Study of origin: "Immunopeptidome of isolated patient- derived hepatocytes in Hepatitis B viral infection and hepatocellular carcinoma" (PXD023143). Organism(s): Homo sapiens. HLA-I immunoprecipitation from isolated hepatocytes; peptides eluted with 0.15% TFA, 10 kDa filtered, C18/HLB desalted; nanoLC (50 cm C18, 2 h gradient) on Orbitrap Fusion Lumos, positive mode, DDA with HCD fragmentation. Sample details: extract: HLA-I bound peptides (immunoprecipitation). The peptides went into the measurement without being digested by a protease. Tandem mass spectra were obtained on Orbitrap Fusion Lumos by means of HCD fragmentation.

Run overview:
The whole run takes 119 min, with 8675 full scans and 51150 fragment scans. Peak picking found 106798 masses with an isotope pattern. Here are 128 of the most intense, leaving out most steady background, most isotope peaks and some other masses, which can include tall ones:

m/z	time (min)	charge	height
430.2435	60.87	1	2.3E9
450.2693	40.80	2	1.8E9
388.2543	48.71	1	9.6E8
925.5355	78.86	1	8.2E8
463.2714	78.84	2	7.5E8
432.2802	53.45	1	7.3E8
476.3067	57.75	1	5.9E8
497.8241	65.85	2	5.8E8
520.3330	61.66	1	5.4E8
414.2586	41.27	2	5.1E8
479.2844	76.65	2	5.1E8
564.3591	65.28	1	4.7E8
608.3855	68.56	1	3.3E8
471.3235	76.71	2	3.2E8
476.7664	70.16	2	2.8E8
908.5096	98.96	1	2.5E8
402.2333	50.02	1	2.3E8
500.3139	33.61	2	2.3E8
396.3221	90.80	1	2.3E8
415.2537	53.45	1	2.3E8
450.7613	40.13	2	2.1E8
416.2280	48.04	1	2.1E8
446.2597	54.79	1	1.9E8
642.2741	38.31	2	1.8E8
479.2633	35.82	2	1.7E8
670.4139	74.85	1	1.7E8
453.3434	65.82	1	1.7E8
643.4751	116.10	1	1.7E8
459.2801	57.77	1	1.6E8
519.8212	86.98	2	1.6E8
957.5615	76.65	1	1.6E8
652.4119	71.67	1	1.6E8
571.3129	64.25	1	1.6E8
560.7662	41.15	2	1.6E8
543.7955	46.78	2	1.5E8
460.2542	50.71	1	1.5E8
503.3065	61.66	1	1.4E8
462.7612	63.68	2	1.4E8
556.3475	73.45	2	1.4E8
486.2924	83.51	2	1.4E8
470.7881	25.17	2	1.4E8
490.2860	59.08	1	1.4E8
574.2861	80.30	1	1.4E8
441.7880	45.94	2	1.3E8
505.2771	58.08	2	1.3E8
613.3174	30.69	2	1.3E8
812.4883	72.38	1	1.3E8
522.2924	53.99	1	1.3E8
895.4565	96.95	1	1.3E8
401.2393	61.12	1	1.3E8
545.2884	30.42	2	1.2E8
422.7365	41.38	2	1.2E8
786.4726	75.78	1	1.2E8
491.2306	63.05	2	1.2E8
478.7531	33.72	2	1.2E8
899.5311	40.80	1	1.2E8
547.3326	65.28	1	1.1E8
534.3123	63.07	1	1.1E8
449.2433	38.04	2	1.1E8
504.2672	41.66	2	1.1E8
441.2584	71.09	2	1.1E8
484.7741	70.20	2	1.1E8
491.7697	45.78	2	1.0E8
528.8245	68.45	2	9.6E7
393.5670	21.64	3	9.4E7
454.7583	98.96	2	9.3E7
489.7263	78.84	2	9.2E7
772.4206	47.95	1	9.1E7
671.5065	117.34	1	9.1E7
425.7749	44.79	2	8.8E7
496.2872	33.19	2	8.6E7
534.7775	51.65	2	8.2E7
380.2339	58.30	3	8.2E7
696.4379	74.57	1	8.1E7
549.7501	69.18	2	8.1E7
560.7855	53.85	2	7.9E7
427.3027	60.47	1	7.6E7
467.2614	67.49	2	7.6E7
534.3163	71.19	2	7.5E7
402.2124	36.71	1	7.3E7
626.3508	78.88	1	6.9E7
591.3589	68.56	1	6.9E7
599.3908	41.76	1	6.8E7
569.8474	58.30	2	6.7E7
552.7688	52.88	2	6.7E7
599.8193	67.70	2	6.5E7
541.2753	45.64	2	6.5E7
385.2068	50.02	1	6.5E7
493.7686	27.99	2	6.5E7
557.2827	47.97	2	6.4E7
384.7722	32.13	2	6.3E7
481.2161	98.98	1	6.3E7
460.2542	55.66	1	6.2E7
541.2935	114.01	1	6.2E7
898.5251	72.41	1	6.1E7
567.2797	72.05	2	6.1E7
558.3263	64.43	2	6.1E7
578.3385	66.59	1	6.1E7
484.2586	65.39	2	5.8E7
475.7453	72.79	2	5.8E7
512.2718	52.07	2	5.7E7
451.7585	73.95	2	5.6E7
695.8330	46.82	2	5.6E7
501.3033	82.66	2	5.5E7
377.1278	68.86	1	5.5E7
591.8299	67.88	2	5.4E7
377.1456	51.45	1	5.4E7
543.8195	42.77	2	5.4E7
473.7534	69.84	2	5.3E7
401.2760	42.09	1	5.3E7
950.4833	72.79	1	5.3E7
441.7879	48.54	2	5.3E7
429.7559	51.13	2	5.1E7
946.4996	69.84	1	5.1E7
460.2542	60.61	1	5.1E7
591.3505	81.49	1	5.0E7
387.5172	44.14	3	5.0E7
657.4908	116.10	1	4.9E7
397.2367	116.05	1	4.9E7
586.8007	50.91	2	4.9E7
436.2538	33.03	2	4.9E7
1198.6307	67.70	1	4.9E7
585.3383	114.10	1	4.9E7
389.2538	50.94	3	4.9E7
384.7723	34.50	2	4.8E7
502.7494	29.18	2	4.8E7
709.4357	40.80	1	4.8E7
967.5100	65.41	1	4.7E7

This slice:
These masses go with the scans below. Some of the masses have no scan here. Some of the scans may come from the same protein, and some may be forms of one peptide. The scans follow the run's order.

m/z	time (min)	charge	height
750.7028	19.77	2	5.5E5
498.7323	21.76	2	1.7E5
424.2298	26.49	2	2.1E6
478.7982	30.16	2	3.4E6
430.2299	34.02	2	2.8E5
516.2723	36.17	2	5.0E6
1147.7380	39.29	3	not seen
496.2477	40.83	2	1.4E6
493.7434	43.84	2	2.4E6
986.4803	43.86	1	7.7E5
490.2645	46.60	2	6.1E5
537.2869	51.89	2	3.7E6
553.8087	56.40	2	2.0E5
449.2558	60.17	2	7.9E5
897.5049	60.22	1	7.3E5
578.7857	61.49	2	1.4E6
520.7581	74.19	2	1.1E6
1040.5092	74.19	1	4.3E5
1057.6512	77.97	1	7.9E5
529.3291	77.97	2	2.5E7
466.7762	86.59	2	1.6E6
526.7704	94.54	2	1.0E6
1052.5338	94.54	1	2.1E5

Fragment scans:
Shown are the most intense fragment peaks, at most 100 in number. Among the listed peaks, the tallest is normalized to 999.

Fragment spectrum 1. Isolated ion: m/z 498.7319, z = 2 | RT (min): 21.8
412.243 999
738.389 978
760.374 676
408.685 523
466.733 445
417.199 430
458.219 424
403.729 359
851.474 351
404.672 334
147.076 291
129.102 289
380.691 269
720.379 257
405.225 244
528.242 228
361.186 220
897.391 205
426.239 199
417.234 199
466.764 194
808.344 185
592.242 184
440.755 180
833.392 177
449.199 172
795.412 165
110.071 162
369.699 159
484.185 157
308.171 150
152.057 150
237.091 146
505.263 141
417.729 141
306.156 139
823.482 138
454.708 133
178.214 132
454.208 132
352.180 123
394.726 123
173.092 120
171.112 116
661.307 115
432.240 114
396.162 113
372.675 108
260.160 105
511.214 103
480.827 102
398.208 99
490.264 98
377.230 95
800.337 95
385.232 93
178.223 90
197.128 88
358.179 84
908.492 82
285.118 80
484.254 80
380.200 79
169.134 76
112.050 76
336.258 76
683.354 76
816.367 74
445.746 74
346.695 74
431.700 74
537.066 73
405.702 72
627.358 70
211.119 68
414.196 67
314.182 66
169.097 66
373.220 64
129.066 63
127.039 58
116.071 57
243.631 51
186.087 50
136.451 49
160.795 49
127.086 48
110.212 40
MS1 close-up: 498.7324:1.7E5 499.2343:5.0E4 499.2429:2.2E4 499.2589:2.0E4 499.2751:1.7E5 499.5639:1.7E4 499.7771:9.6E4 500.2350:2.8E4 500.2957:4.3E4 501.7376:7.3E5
Peptide call: VPAHPSGNM[Oxidation]A (confidence 85%)
From: Retinoic acid receptor RXR-alpha (RXRA, P19793)
Peak annotations: 110.071 [immonium H], 169.134 [a2], 173.092 [y2-CH4SO], 197.128 [b2], 237.091 [y2], 377.230 [a4], 380.691 [b8(2+)], 405.225 [b4], 417.199 [y9-CH4SO(2+)], 449.199 [y9(2+)], 454.208 [b9(2+)], 454.708 [b9(2+) 13C], 466.733 [p-CH4SO(2+)], 528.242 [y6-CH4SO], 592.242 [y6], 760.374 [b8], 800.337 [y8], 833.392 [y9-CH4SO], 897.391 [y9]

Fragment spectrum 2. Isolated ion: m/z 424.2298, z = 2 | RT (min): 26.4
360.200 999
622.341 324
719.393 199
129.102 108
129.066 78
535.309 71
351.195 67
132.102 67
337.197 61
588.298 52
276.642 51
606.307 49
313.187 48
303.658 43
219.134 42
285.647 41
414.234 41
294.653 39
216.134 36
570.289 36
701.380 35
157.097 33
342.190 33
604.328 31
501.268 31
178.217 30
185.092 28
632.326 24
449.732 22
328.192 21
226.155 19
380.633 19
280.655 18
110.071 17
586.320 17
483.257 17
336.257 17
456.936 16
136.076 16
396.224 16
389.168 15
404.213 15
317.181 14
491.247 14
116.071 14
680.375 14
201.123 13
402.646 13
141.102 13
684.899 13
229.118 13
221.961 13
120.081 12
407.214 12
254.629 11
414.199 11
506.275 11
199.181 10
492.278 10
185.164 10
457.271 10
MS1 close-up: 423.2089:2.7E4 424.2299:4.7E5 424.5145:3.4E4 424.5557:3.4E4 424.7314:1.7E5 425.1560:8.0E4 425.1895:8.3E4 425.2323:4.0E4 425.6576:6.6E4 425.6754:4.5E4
Peptide call: GAPSKTSSL (confidence 99%)
From: Serine/threonine-protein kinase MRCK beta (CDC42BPB, Q9Y5S2)
Peak annotations: 129.066 [b2], 132.102 [y1], 157.097 [internal PS-CO], 185.092 [internal PS], 201.123 [y2-H2O], 216.134 [internal SK], 219.134 [y2], 313.187 [internal PSK], 317.181 [internal SKT], 351.195 [y7-H2O(2+)], 360.200 [y7(2+)], 404.213 [internal SKTS], 407.214 [y4], 414.234 [internal PSKT], 501.268 [internal PSKTS], 535.309 [y5], 588.298 [internal PSKTSS], 604.328 [y6-H2O], 622.341 [y6], 701.380 [y7-H2O], 719.393 [y7]

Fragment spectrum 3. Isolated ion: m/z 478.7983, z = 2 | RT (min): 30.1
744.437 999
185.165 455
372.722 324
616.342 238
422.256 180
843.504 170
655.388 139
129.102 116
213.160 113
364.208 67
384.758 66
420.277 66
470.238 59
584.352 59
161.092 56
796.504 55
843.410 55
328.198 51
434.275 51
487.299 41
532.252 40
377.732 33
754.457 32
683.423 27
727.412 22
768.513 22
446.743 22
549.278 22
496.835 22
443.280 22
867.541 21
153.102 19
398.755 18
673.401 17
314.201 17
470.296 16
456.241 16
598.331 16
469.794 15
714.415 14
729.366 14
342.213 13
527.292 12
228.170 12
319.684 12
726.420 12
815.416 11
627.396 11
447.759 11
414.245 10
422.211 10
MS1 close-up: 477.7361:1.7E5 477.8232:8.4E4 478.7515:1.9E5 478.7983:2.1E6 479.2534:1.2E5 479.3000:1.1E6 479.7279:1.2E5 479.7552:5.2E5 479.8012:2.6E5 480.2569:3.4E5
Peptide call: LVKERGLAA (confidence 99%)
From: Dual specificity protein phosphatase 23 (DUSP23, Q9BVJ7)
Peak annotations: 161.092 [y2], 185.165 [a2], 213.160 [b2], 228.170 [internal VK], 342.213 [b6(2+)], 364.208 [y7-NH3(2+)], 372.722 [y7(2+)], 398.755 [b7(2+)], 414.245 [internal KER], 422.256 [y8(2+)], 434.275 [b8(2+)], 469.794 [p-H2O(2+)], 470.296 [b4], 487.299 [y5], 598.331 [y6-H2O], 616.342 [y6], 683.423 [b6], 726.420 [y7-H2O], 727.412 [y7-NH3], 744.437 [y7], 768.513 [a7], 796.504 [b7], 843.504 [y8], 867.541 [b8]

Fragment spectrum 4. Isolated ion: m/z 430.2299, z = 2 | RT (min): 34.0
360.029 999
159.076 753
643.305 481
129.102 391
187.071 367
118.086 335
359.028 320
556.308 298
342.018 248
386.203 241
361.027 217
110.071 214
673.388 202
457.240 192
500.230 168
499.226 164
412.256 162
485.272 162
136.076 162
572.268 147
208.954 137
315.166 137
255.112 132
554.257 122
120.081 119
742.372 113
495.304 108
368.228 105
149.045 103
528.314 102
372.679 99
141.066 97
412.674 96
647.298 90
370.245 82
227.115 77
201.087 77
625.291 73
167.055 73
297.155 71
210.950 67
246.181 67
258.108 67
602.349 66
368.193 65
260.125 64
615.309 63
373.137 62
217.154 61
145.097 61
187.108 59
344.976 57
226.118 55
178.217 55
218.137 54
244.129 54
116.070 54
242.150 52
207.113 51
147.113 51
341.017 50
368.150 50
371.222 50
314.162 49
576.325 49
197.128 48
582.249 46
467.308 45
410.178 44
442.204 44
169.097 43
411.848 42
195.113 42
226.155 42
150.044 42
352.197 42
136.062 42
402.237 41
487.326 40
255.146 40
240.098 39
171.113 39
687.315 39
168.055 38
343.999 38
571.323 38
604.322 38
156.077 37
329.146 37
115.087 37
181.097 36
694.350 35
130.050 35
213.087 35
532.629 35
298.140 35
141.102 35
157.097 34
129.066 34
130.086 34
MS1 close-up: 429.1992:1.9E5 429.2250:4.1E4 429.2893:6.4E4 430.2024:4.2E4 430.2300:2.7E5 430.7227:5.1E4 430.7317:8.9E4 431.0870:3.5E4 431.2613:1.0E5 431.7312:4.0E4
Peptide call: DAADKAAVV (confidence 99%)
From: Heterogeneous nuclear ribonucleoprotein A0 (HNRNPA0, Q13151)
Peak annotations: 118.086 [y1], 159.076 [a2], 187.071 [b2], 217.154 [y2], 240.098 [b3-H2O], 242.150 [internal AAV], 258.108 [b3], 315.166 [internal ADK], 370.245 [internal KAAV], 373.137 [b4], 386.203 [internal AADK], 487.326 [y5], 554.257 [b6-H2O], 572.268 [b6], 602.349 [y6], 615.309 [a7], 625.291 [b7-H2O], 643.305 [b7], 673.388 [y7], 742.372 [b8]

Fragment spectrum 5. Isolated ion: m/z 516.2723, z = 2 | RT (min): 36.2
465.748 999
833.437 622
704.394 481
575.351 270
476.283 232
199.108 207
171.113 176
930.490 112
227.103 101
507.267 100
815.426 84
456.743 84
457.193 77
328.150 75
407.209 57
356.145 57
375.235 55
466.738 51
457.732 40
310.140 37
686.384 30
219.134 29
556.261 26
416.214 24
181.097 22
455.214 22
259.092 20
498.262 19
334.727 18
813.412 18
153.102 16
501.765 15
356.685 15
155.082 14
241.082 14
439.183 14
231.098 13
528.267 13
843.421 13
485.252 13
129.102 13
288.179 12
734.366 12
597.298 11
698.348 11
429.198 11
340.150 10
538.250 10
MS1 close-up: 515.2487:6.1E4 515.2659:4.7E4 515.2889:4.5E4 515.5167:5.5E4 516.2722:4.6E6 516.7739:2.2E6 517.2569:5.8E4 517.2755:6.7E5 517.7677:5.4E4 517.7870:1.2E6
Peptide call: TPEEVTRTV (confidence 99%)
From: Arginase-1 (ARG1, P05089)
Peak annotations: 171.113 [a2], 181.097 [b2-H2O], 199.108 [b2], 219.134 [y2], 227.103 [internal PE], 231.098 [internal EE-CO], 241.082 [internal EE-H2O], 259.092 [internal EE], 288.179 [y5(2+)], 310.140 [b3-H2O], 328.150 [b3], 356.145 [internal PEE], 375.235 [y3], 407.209 [b7(2+)], 429.198 [a4], 439.183 [b4-H2O], 455.214 [internal PEEV], 456.743 [y8-H2O(2+)], 457.193 [b4], 457.732 [b8(2+)], 465.748 [y8(2+)], 476.283 [y4], 507.267 [p-H2O(2+)], 528.267 [a5], 538.250 [b5-H2O], 556.261 [b5], 575.351 [y5], 686.384 [y6-H2O], 704.394 [y6], 813.412 [b7], 815.426 [y7-H2O], 833.437 [y7], 930.490 [y8]

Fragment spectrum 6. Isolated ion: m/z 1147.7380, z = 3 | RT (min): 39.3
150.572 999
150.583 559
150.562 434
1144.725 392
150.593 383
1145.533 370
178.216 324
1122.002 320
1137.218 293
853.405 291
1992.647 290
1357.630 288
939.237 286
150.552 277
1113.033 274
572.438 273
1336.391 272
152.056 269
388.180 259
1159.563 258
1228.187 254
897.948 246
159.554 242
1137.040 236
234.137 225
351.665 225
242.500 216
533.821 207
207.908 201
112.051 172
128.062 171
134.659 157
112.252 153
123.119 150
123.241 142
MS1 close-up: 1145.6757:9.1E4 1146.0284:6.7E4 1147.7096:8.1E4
Peptide call: unknown

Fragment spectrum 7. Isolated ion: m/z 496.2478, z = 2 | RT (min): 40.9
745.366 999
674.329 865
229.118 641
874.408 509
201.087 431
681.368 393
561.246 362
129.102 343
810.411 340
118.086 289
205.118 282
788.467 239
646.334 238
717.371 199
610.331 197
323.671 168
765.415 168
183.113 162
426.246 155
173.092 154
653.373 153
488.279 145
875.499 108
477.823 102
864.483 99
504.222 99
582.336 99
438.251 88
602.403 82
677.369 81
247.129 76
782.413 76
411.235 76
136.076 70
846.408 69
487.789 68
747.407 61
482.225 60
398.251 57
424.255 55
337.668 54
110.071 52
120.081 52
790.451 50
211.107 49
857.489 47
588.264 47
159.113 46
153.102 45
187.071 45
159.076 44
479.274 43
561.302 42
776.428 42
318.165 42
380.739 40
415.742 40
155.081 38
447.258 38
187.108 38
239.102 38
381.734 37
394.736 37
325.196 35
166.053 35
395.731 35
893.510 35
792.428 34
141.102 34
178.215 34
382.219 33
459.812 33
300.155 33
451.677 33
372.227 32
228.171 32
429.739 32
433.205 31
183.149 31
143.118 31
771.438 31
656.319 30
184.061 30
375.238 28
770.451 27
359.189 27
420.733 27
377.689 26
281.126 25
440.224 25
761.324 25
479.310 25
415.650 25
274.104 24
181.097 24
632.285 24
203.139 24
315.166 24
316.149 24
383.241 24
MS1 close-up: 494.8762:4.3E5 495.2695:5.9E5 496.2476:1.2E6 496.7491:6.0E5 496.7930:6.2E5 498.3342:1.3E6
Peptide call: EAM[Oxidation]RIGAEV (confidence 90%); alternatively RGEMSLAEV (confidence 5%)
The fragments do not clearly separate these candidates.
From: Beta-enolase (ENO3, P13929) (or a close relative)
Peak annotations (top candidate): 118.086 [y1], 173.092 [a2], 201.087 [b2], 229.118 [y2-H2O], 247.129 [y2], 300.155 [y3-H2O], 318.165 [y3], 337.668 [b6(2+)], 398.251 [internal RIGA], 440.224 [b4-CH4SO], 504.222 [b4], 610.331 [b6-CH4SO], 646.334 [a6], 656.319 [b6-H2O], 674.329 [b6], 681.368 [b7-CH4SO], 717.371 [a7], 745.366 [b7], 810.411 [b8-CH4SO], 846.408 [a8], 874.408 [b8]

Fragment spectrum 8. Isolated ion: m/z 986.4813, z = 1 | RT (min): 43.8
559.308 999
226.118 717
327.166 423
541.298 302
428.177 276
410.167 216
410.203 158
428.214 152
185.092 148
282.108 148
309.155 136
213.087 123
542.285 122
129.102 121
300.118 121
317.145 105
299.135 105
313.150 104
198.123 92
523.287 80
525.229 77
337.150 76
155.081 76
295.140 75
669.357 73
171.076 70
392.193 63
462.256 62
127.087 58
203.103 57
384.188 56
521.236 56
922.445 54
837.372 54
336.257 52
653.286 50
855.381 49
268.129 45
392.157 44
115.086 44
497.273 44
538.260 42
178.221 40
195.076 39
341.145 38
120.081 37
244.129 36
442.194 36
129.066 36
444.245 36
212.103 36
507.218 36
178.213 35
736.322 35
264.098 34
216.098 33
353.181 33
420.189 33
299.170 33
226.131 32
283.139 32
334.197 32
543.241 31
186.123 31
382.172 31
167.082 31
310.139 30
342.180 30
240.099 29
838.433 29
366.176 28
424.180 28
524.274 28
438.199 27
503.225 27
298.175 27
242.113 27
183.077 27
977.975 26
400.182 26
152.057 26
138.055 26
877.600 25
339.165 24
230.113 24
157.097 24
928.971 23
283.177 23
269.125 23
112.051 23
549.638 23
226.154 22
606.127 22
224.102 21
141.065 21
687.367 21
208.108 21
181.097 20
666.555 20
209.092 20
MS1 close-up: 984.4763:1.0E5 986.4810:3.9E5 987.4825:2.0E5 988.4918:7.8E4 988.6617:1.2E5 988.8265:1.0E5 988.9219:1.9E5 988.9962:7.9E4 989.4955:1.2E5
Peptide call: DPSQPQTTI (confidence 99%)
From: Histone acetyltransferase p300 (EP300, Q09472) (or a close relative)
Peak annotations: 185.092 [a2], 213.087 [b2], 295.140 [internal PSQ-H2O], 300.118 [b3], 309.155 [internal PQT-H2O], 313.150 [internal PSQ], 327.166 [internal PQT], 334.197 [y3], 400.182 [a4], 410.167 [b4-H2O], 410.203 [internal PSQP], 428.177 [b4], 428.214 [internal PQTT], 444.245 [y4-H2O], 462.256 [y4], 507.218 [b5-H2O], 525.229 [b5], 538.260 [internal PSQPQ], 541.298 [y5-H2O], 542.285 [y5-NH3], 559.308 [y5], 653.286 [b6], 669.357 [y6-H2O], 687.367 [y6], 736.322 [b7-H2O], 837.372 [b8-H2O], 855.381 [b8]

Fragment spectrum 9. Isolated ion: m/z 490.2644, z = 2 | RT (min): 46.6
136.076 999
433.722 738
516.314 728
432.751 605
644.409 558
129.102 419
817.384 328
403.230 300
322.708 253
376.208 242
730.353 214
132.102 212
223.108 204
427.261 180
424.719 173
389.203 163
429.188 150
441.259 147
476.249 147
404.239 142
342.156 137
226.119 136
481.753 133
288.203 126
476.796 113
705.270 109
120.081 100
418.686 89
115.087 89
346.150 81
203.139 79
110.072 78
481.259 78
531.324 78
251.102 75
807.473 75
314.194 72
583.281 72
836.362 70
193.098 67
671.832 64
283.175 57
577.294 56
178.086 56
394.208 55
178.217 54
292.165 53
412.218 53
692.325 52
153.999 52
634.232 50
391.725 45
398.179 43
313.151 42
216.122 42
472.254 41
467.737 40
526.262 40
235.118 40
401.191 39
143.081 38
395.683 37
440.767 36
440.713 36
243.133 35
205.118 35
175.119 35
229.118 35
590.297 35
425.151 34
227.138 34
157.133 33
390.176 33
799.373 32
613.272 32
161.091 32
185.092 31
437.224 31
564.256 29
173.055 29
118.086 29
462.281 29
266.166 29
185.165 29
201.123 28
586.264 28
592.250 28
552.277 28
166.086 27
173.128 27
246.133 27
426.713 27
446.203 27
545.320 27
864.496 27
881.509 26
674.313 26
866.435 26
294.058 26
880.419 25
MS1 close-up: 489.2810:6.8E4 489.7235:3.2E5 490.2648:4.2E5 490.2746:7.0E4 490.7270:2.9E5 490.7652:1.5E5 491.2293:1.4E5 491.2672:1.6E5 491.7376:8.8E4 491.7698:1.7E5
Peptide call: DGYKLDRI (confidence 99%)
From: Bile salt export pump (ABCB11, O95342)
Peak annotations: 132.102 [y1], 136.076 [immonium Y], 173.055 [b2], 201.123 [internal LD-CO], 229.118 [internal LD], 288.203 [y2], 292.165 [internal YK], 314.194 [y5-NH3(2+)], 322.708 [y5(2+)], 403.230 [y3], 404.239 [y6(2+)], 424.719 [b7(2+)], 432.751 [y7(2+)], 446.203 [b4-H2O], 481.259 [p-H2O(2+)], 481.753 [p-NH3(2+)], 516.314 [y4], 577.294 [b5], 644.409 [y5], 674.313 [b6-H2O], 692.325 [b6], 807.473 [y6], 864.496 [y7]

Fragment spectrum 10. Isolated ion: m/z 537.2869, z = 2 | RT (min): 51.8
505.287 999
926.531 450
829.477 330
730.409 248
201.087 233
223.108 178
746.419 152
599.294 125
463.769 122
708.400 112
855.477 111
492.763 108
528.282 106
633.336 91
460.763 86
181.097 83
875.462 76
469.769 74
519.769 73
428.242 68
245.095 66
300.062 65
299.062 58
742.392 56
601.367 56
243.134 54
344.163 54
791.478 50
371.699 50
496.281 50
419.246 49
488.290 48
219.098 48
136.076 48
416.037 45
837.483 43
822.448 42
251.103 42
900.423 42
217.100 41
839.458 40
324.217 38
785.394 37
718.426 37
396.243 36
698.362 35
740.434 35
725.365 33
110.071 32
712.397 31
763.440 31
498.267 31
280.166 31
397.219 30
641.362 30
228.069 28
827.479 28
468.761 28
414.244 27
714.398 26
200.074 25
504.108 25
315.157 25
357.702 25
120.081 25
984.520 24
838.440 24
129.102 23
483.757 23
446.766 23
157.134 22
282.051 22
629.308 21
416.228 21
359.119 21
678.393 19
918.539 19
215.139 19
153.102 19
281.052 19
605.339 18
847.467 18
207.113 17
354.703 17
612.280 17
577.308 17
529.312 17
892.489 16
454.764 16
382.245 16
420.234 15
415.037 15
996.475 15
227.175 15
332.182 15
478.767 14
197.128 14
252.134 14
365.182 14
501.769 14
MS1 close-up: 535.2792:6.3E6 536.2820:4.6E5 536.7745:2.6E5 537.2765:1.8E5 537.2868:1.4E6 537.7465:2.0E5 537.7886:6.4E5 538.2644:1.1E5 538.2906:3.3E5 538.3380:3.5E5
Peptide call: M[Oxidation]PVERILEA (confidence 99%)
From: Retinoic acid receptor RXR-alpha (RXRA, P19793) (or a close relative)
Peak annotations: 181.097 [b2-CH4SO], 201.087 [y2-H2O], 217.100 [a2], 219.098 [y2], 245.095 [b2], 280.166 [b3-CH4SO], 315.157 [b5(2+)], 332.182 [y3], 344.163 [b3], 371.699 [b6(2+)], 428.242 [b7(2+)], 454.764 [y8-H2O(2+)], 463.769 [y8(2+)], 483.757 [b8-H2O(2+)], 492.763 [b8(2+)], 505.287 [p-CH4SO(2+)], 528.282 [p-H2O(2+)], 601.367 [y5], 612.280 [b5-NH3], 629.308 [b5], 678.393 [b6-CH4SO], 712.397 [y6-H2O], 714.398 [a6], 725.365 [b6-NH3], 730.409 [y6], 742.392 [b6], 791.478 [b7-CH4SO], 827.479 [a7], 829.477 [y7], 855.477 [b7], 926.531 [y8], 984.520 [b8]

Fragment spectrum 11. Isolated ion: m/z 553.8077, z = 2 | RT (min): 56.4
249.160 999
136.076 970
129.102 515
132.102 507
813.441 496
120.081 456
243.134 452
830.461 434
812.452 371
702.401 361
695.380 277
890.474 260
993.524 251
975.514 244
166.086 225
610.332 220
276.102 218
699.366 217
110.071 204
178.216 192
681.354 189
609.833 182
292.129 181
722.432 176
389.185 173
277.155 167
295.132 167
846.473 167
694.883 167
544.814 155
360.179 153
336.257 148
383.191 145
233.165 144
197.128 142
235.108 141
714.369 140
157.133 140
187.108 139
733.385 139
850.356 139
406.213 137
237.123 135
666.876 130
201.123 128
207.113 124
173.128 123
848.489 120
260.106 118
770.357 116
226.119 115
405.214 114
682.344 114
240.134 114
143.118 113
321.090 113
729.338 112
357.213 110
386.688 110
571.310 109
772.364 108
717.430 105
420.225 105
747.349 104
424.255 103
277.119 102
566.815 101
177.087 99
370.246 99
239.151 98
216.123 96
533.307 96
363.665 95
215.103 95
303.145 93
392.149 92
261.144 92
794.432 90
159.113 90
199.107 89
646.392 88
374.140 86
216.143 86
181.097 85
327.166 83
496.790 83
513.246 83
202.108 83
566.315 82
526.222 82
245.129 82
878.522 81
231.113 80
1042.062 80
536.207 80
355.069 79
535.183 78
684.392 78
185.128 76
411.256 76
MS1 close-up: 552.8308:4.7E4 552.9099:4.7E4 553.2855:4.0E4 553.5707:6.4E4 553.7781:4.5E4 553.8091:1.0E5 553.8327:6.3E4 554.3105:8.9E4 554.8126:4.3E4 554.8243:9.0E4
Peptide call: LYQKIAEEI (confidence 99%)
From: Engulfment and cell motility protein 2 (ELMO2, Q96JJ3)
Peak annotations: 132.102 [y1], 136.076 [immonium Y], 243.134 [y2-H2O], 249.160 [a2], 261.144 [y2], 277.155 [b2], 370.246 [internal QKI], 405.214 [b3], 420.225 [internal YQK], 533.307 [b4], 646.392 [b5], 684.392 [y6-H2O], 702.401 [y6], 717.430 [b6], 812.452 [y7-H2O], 813.441 [y7-NH3], 830.461 [y7], 846.473 [b7], 975.514 [b8], 993.524 [y8]

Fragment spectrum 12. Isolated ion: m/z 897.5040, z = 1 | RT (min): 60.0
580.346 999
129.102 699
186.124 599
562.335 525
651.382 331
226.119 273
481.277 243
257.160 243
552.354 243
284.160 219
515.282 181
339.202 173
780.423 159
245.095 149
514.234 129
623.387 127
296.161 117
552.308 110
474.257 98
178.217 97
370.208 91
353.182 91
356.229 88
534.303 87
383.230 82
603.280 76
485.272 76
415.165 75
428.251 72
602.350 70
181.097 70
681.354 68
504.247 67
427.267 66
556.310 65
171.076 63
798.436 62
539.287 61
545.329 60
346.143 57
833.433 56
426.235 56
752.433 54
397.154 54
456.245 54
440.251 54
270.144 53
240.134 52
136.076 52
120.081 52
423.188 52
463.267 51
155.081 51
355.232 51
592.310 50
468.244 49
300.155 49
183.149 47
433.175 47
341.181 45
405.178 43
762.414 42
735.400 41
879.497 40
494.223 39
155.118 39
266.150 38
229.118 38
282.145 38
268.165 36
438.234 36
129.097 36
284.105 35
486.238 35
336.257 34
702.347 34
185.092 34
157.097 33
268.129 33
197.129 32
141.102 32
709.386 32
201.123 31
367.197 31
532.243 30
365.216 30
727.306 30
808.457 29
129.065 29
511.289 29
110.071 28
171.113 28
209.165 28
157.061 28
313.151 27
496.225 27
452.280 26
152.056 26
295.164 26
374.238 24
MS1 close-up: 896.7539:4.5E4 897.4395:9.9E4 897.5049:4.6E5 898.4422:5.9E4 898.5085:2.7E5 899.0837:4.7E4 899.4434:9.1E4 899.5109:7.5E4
Peptide call: [Gln->pyro-Glu]-QLAGKVAEV (confidence 98%)
From: Arginase-1 (ARG1, P05089)
Peak annotations: 197.129 [a2], 229.118 [y2-H2O], 257.160 [internal AGK], 268.165 [a3], 296.161 [b3], 300.155 [y3-H2O], 353.182 [b4], 356.229 [internal AGKV], 428.251 [internal KVAE], 463.267 [b5-H2O], 481.277 [b5], 545.329 [y5], 552.354 [a6], 562.335 [b6-H2O], 580.346 [b6], 602.350 [y6], 623.387 [a7], 651.382 [b7], 752.433 [a8], 762.414 [b8-H2O], 780.423 [b8], 879.497 [p-H2O]

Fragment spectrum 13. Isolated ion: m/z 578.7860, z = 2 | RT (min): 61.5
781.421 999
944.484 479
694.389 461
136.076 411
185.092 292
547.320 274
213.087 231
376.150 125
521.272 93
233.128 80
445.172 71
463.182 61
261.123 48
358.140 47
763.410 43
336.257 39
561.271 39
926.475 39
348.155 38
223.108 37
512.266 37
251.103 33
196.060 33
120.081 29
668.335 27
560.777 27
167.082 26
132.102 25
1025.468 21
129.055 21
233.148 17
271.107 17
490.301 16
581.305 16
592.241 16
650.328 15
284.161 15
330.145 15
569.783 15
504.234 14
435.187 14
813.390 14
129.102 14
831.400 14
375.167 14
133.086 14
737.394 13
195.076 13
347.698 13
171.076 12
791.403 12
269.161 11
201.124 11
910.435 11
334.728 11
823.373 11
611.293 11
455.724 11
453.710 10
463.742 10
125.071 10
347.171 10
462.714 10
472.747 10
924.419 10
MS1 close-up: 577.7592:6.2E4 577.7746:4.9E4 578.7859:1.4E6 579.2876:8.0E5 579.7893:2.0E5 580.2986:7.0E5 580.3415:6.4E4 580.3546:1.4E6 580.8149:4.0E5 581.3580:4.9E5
Peptide call: DPYSFGRTTI (confidence 99%)
From: Mechanosensitive cation channel TMEM63A (TMEM63A, O94886)
Peak annotations: 120.081 [immonium F], 132.102 [y1], 136.076 [immonium Y], 185.092 [a2], 195.076 [b2-H2O], 213.087 [b2], 223.108 [internal YS-CO], 233.128 [internal PY-CO], 233.148 [y2], 251.103 [internal YS], 261.123 [internal PY], 347.698 [y6(2+)], 348.155 [a3], 358.140 [b3-H2O], 376.150 [b3], 435.187 [a4], 445.172 [b4-H2O], 453.710 [b8-H2O(2+)], 462.714 [b8(2+)], 463.182 [b4], 463.742 [y8-H2O(2+)], 472.747 [y8(2+)], 490.301 [y4], 504.234 [b9-H2O(2+)], 512.266 [y9-H2O(2+)], 521.272 [y9(2+)], 547.320 [y5], 569.783 [p-H2O(2+)], 592.241 [b5-H2O], 694.389 [y6], 763.410 [y7-H2O], 781.421 [y7], 823.373 [b7], 924.419 [b8], 926.475 [y8-H2O], 944.484 [y8], 1025.468 [b9]

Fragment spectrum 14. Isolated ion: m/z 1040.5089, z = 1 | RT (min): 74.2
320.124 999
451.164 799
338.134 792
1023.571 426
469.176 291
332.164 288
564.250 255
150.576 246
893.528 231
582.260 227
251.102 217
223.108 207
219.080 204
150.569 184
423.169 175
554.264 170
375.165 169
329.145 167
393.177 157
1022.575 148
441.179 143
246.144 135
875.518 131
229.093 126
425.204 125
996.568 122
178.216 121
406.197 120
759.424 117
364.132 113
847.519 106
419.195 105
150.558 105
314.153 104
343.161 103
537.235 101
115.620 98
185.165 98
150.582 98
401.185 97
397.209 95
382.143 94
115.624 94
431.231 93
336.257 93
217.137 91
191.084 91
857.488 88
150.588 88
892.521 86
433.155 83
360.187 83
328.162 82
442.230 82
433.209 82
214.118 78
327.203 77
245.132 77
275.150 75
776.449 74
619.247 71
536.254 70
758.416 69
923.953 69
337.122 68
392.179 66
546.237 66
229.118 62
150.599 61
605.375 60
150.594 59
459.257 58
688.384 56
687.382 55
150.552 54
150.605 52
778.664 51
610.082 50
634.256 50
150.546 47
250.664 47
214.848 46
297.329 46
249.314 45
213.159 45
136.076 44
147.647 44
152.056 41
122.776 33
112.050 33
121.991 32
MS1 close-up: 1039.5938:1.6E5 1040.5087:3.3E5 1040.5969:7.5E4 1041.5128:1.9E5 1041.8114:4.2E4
Peptide call: SYSMIVNNL (confidence 99%)
From: Calcyclin-binding protein (CACYBP, Q9HB71)
Peak annotations: 136.076 [immonium Y], 223.108 [a2], 246.144 [y2], 251.102 [b2], 314.153 [internal SMI-H2O], 327.203 [internal IVN], 328.162 [internal VNN], 332.164 [internal SMI], 338.134 [b3], 360.187 [y3], 364.132 [internal YSM-H2O], 382.143 [internal YSM], 431.231 [internal SMIV], 441.179 [a4], 442.230 [y4-NH3], 451.164 [b4-H2O], 459.257 [y4], 469.176 [b4], 554.264 [a5], 564.250 [b5-H2O], 582.260 [b5]

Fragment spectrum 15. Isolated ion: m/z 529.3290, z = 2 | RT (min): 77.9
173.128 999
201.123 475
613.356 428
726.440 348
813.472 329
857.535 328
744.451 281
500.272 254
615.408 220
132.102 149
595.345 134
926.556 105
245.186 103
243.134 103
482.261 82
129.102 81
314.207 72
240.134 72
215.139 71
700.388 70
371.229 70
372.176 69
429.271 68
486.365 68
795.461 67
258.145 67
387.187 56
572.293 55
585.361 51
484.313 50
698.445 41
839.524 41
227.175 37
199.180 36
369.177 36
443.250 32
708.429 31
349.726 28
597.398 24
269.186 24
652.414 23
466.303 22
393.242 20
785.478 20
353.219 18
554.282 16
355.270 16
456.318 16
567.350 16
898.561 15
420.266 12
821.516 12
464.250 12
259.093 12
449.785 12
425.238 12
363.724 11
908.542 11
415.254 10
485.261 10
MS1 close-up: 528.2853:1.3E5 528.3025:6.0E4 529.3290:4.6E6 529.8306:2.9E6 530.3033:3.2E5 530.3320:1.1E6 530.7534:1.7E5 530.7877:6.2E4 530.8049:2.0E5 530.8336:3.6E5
Peptide call: SLLEEKILL (confidence 98%)
From: Angiopoietin-related protein 3 (ANGPTL3, Q9Y5C1)
Peak annotations: 132.102 [y1], 173.128 [a2], 201.123 [b2], 215.139 [internal LE-CO], 227.175 [y2-H2O], 240.134 [internal EK-H2O], 243.134 [internal LE], 245.186 [y2], 258.145 [internal EK], 259.093 [internal EE], 314.207 [b3], 353.219 [internal EKI-H2O], 355.270 [internal KIL], 363.724 [y6-H2O(2+)], 369.177 [internal EEK-H2O], 371.229 [internal EKI], 372.176 [internal LEE], 387.187 [internal EEK], 415.254 [a4], 420.266 [y7-H2O(2+)], 425.238 [b4-H2O], 429.271 [y7(2+)], 443.250 [b4], 484.313 [internal EKIL], 485.261 [internal LLEE], 486.365 [y4], 500.272 [internal LEEK], 554.282 [b5-H2O], 572.293 [b5], 597.398 [y5-H2O], 615.408 [y5], 700.388 [b6], 726.440 [y6-H2O], 744.451 [y6], 785.478 [a7], 795.461 [b7-H2O], 813.472 [b7], 839.524 [y7-H2O], 857.535 [y7], 898.561 [a8], 908.542 [b8-H2O], 926.556 [b8]

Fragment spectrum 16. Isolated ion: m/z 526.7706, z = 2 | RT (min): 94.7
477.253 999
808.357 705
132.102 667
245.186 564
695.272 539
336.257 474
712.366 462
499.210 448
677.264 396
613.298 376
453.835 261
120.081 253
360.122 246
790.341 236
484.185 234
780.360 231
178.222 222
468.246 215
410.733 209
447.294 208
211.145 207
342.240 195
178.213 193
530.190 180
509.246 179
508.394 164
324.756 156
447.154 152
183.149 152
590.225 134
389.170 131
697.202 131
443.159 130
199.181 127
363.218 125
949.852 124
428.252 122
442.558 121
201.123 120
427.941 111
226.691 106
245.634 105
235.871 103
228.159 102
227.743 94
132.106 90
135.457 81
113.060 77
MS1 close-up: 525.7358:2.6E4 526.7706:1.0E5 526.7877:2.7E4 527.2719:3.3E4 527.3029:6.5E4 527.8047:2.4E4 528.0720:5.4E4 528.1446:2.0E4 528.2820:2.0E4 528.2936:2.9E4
Peptide call: SPM[Oxidation]DTFLLI (confidence 90%)
From: Leukocyte immunoglobulin-like receptor subfamily B member 4 (LILRB4, Q8NHJ6)
Peak annotations: 120.081 [immonium F], 132.102 [y1], 245.186 [y2], 360.122 [internal PM[Oxidation]D], 447.154 [b4], 530.190 [b5-H2O], 677.264 [b6-H2O], 695.272 [b6], 780.360 [a7], 790.341 [b7-H2O], 808.357 [b7]

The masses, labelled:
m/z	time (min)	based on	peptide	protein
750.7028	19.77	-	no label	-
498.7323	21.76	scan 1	VPAHPSGNM[Oxidation]A	RXRA
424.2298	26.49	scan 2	GAPSKTSSL	CDC42BPB
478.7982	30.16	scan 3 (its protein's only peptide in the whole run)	LVKERGLAA	DUSP23 (rests on one peptide)
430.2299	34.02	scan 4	DAADKAAVV	HNRNPA0
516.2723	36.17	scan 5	TPEEVTRTV	ARG1
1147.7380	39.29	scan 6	no label	-
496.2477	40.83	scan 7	EAM[Oxidation]RIGAEV	ENO3 (or a close relative)
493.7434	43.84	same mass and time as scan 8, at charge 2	DPSQPQTTI	EP300 (or a close relative)
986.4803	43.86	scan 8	DPSQPQTTI	EP300 (or a close relative)
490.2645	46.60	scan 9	DGYKLDRI	ABCB11
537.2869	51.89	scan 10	M[Oxidation]PVERILEA	RXRA (or a close relative)
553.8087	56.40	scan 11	LYQKIAEEI	ELMO2
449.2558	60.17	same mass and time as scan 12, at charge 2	[Gln->pyro-Glu]-QLAGKVAEV	ARG1
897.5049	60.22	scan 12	[Gln->pyro-Glu]-QLAGKVAEV	ARG1
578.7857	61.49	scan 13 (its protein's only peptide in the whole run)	DPYSFGRTTI	TMEM63A (rests on one peptide)
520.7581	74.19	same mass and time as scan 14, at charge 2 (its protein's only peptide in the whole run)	SYSMIVNNL	CACYBP (rests on one peptide)
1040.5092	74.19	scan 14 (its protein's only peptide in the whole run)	SYSMIVNNL	CACYBP (rests on one peptide)
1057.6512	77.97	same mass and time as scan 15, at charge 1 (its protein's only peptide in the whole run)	SLLEEKILL	ANGPTL3 (rests on one peptide)
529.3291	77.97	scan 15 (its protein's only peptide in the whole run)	SLLEEKILL	ANGPTL3 (rests on one peptide)
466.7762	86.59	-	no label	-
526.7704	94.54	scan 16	SPM[Oxidation]DTFLLI	LILRB4
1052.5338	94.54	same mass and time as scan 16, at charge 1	SPM[Oxidation]DTFLLI	LILRB4

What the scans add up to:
- Scans 1 and 10: 2 peptides of Retinoic acid receptor RXR-alpha (RXRA, P19793). These scans cover residues 119-128 and 230-238 of its 462 residues. 1 of the peptides could also come from a close relative.
- Scans 5 and 12: 2 peptides of Arginase-1 (ARG1, P05089). These scans cover residues 79-87 and 285-293 of its 322 residues.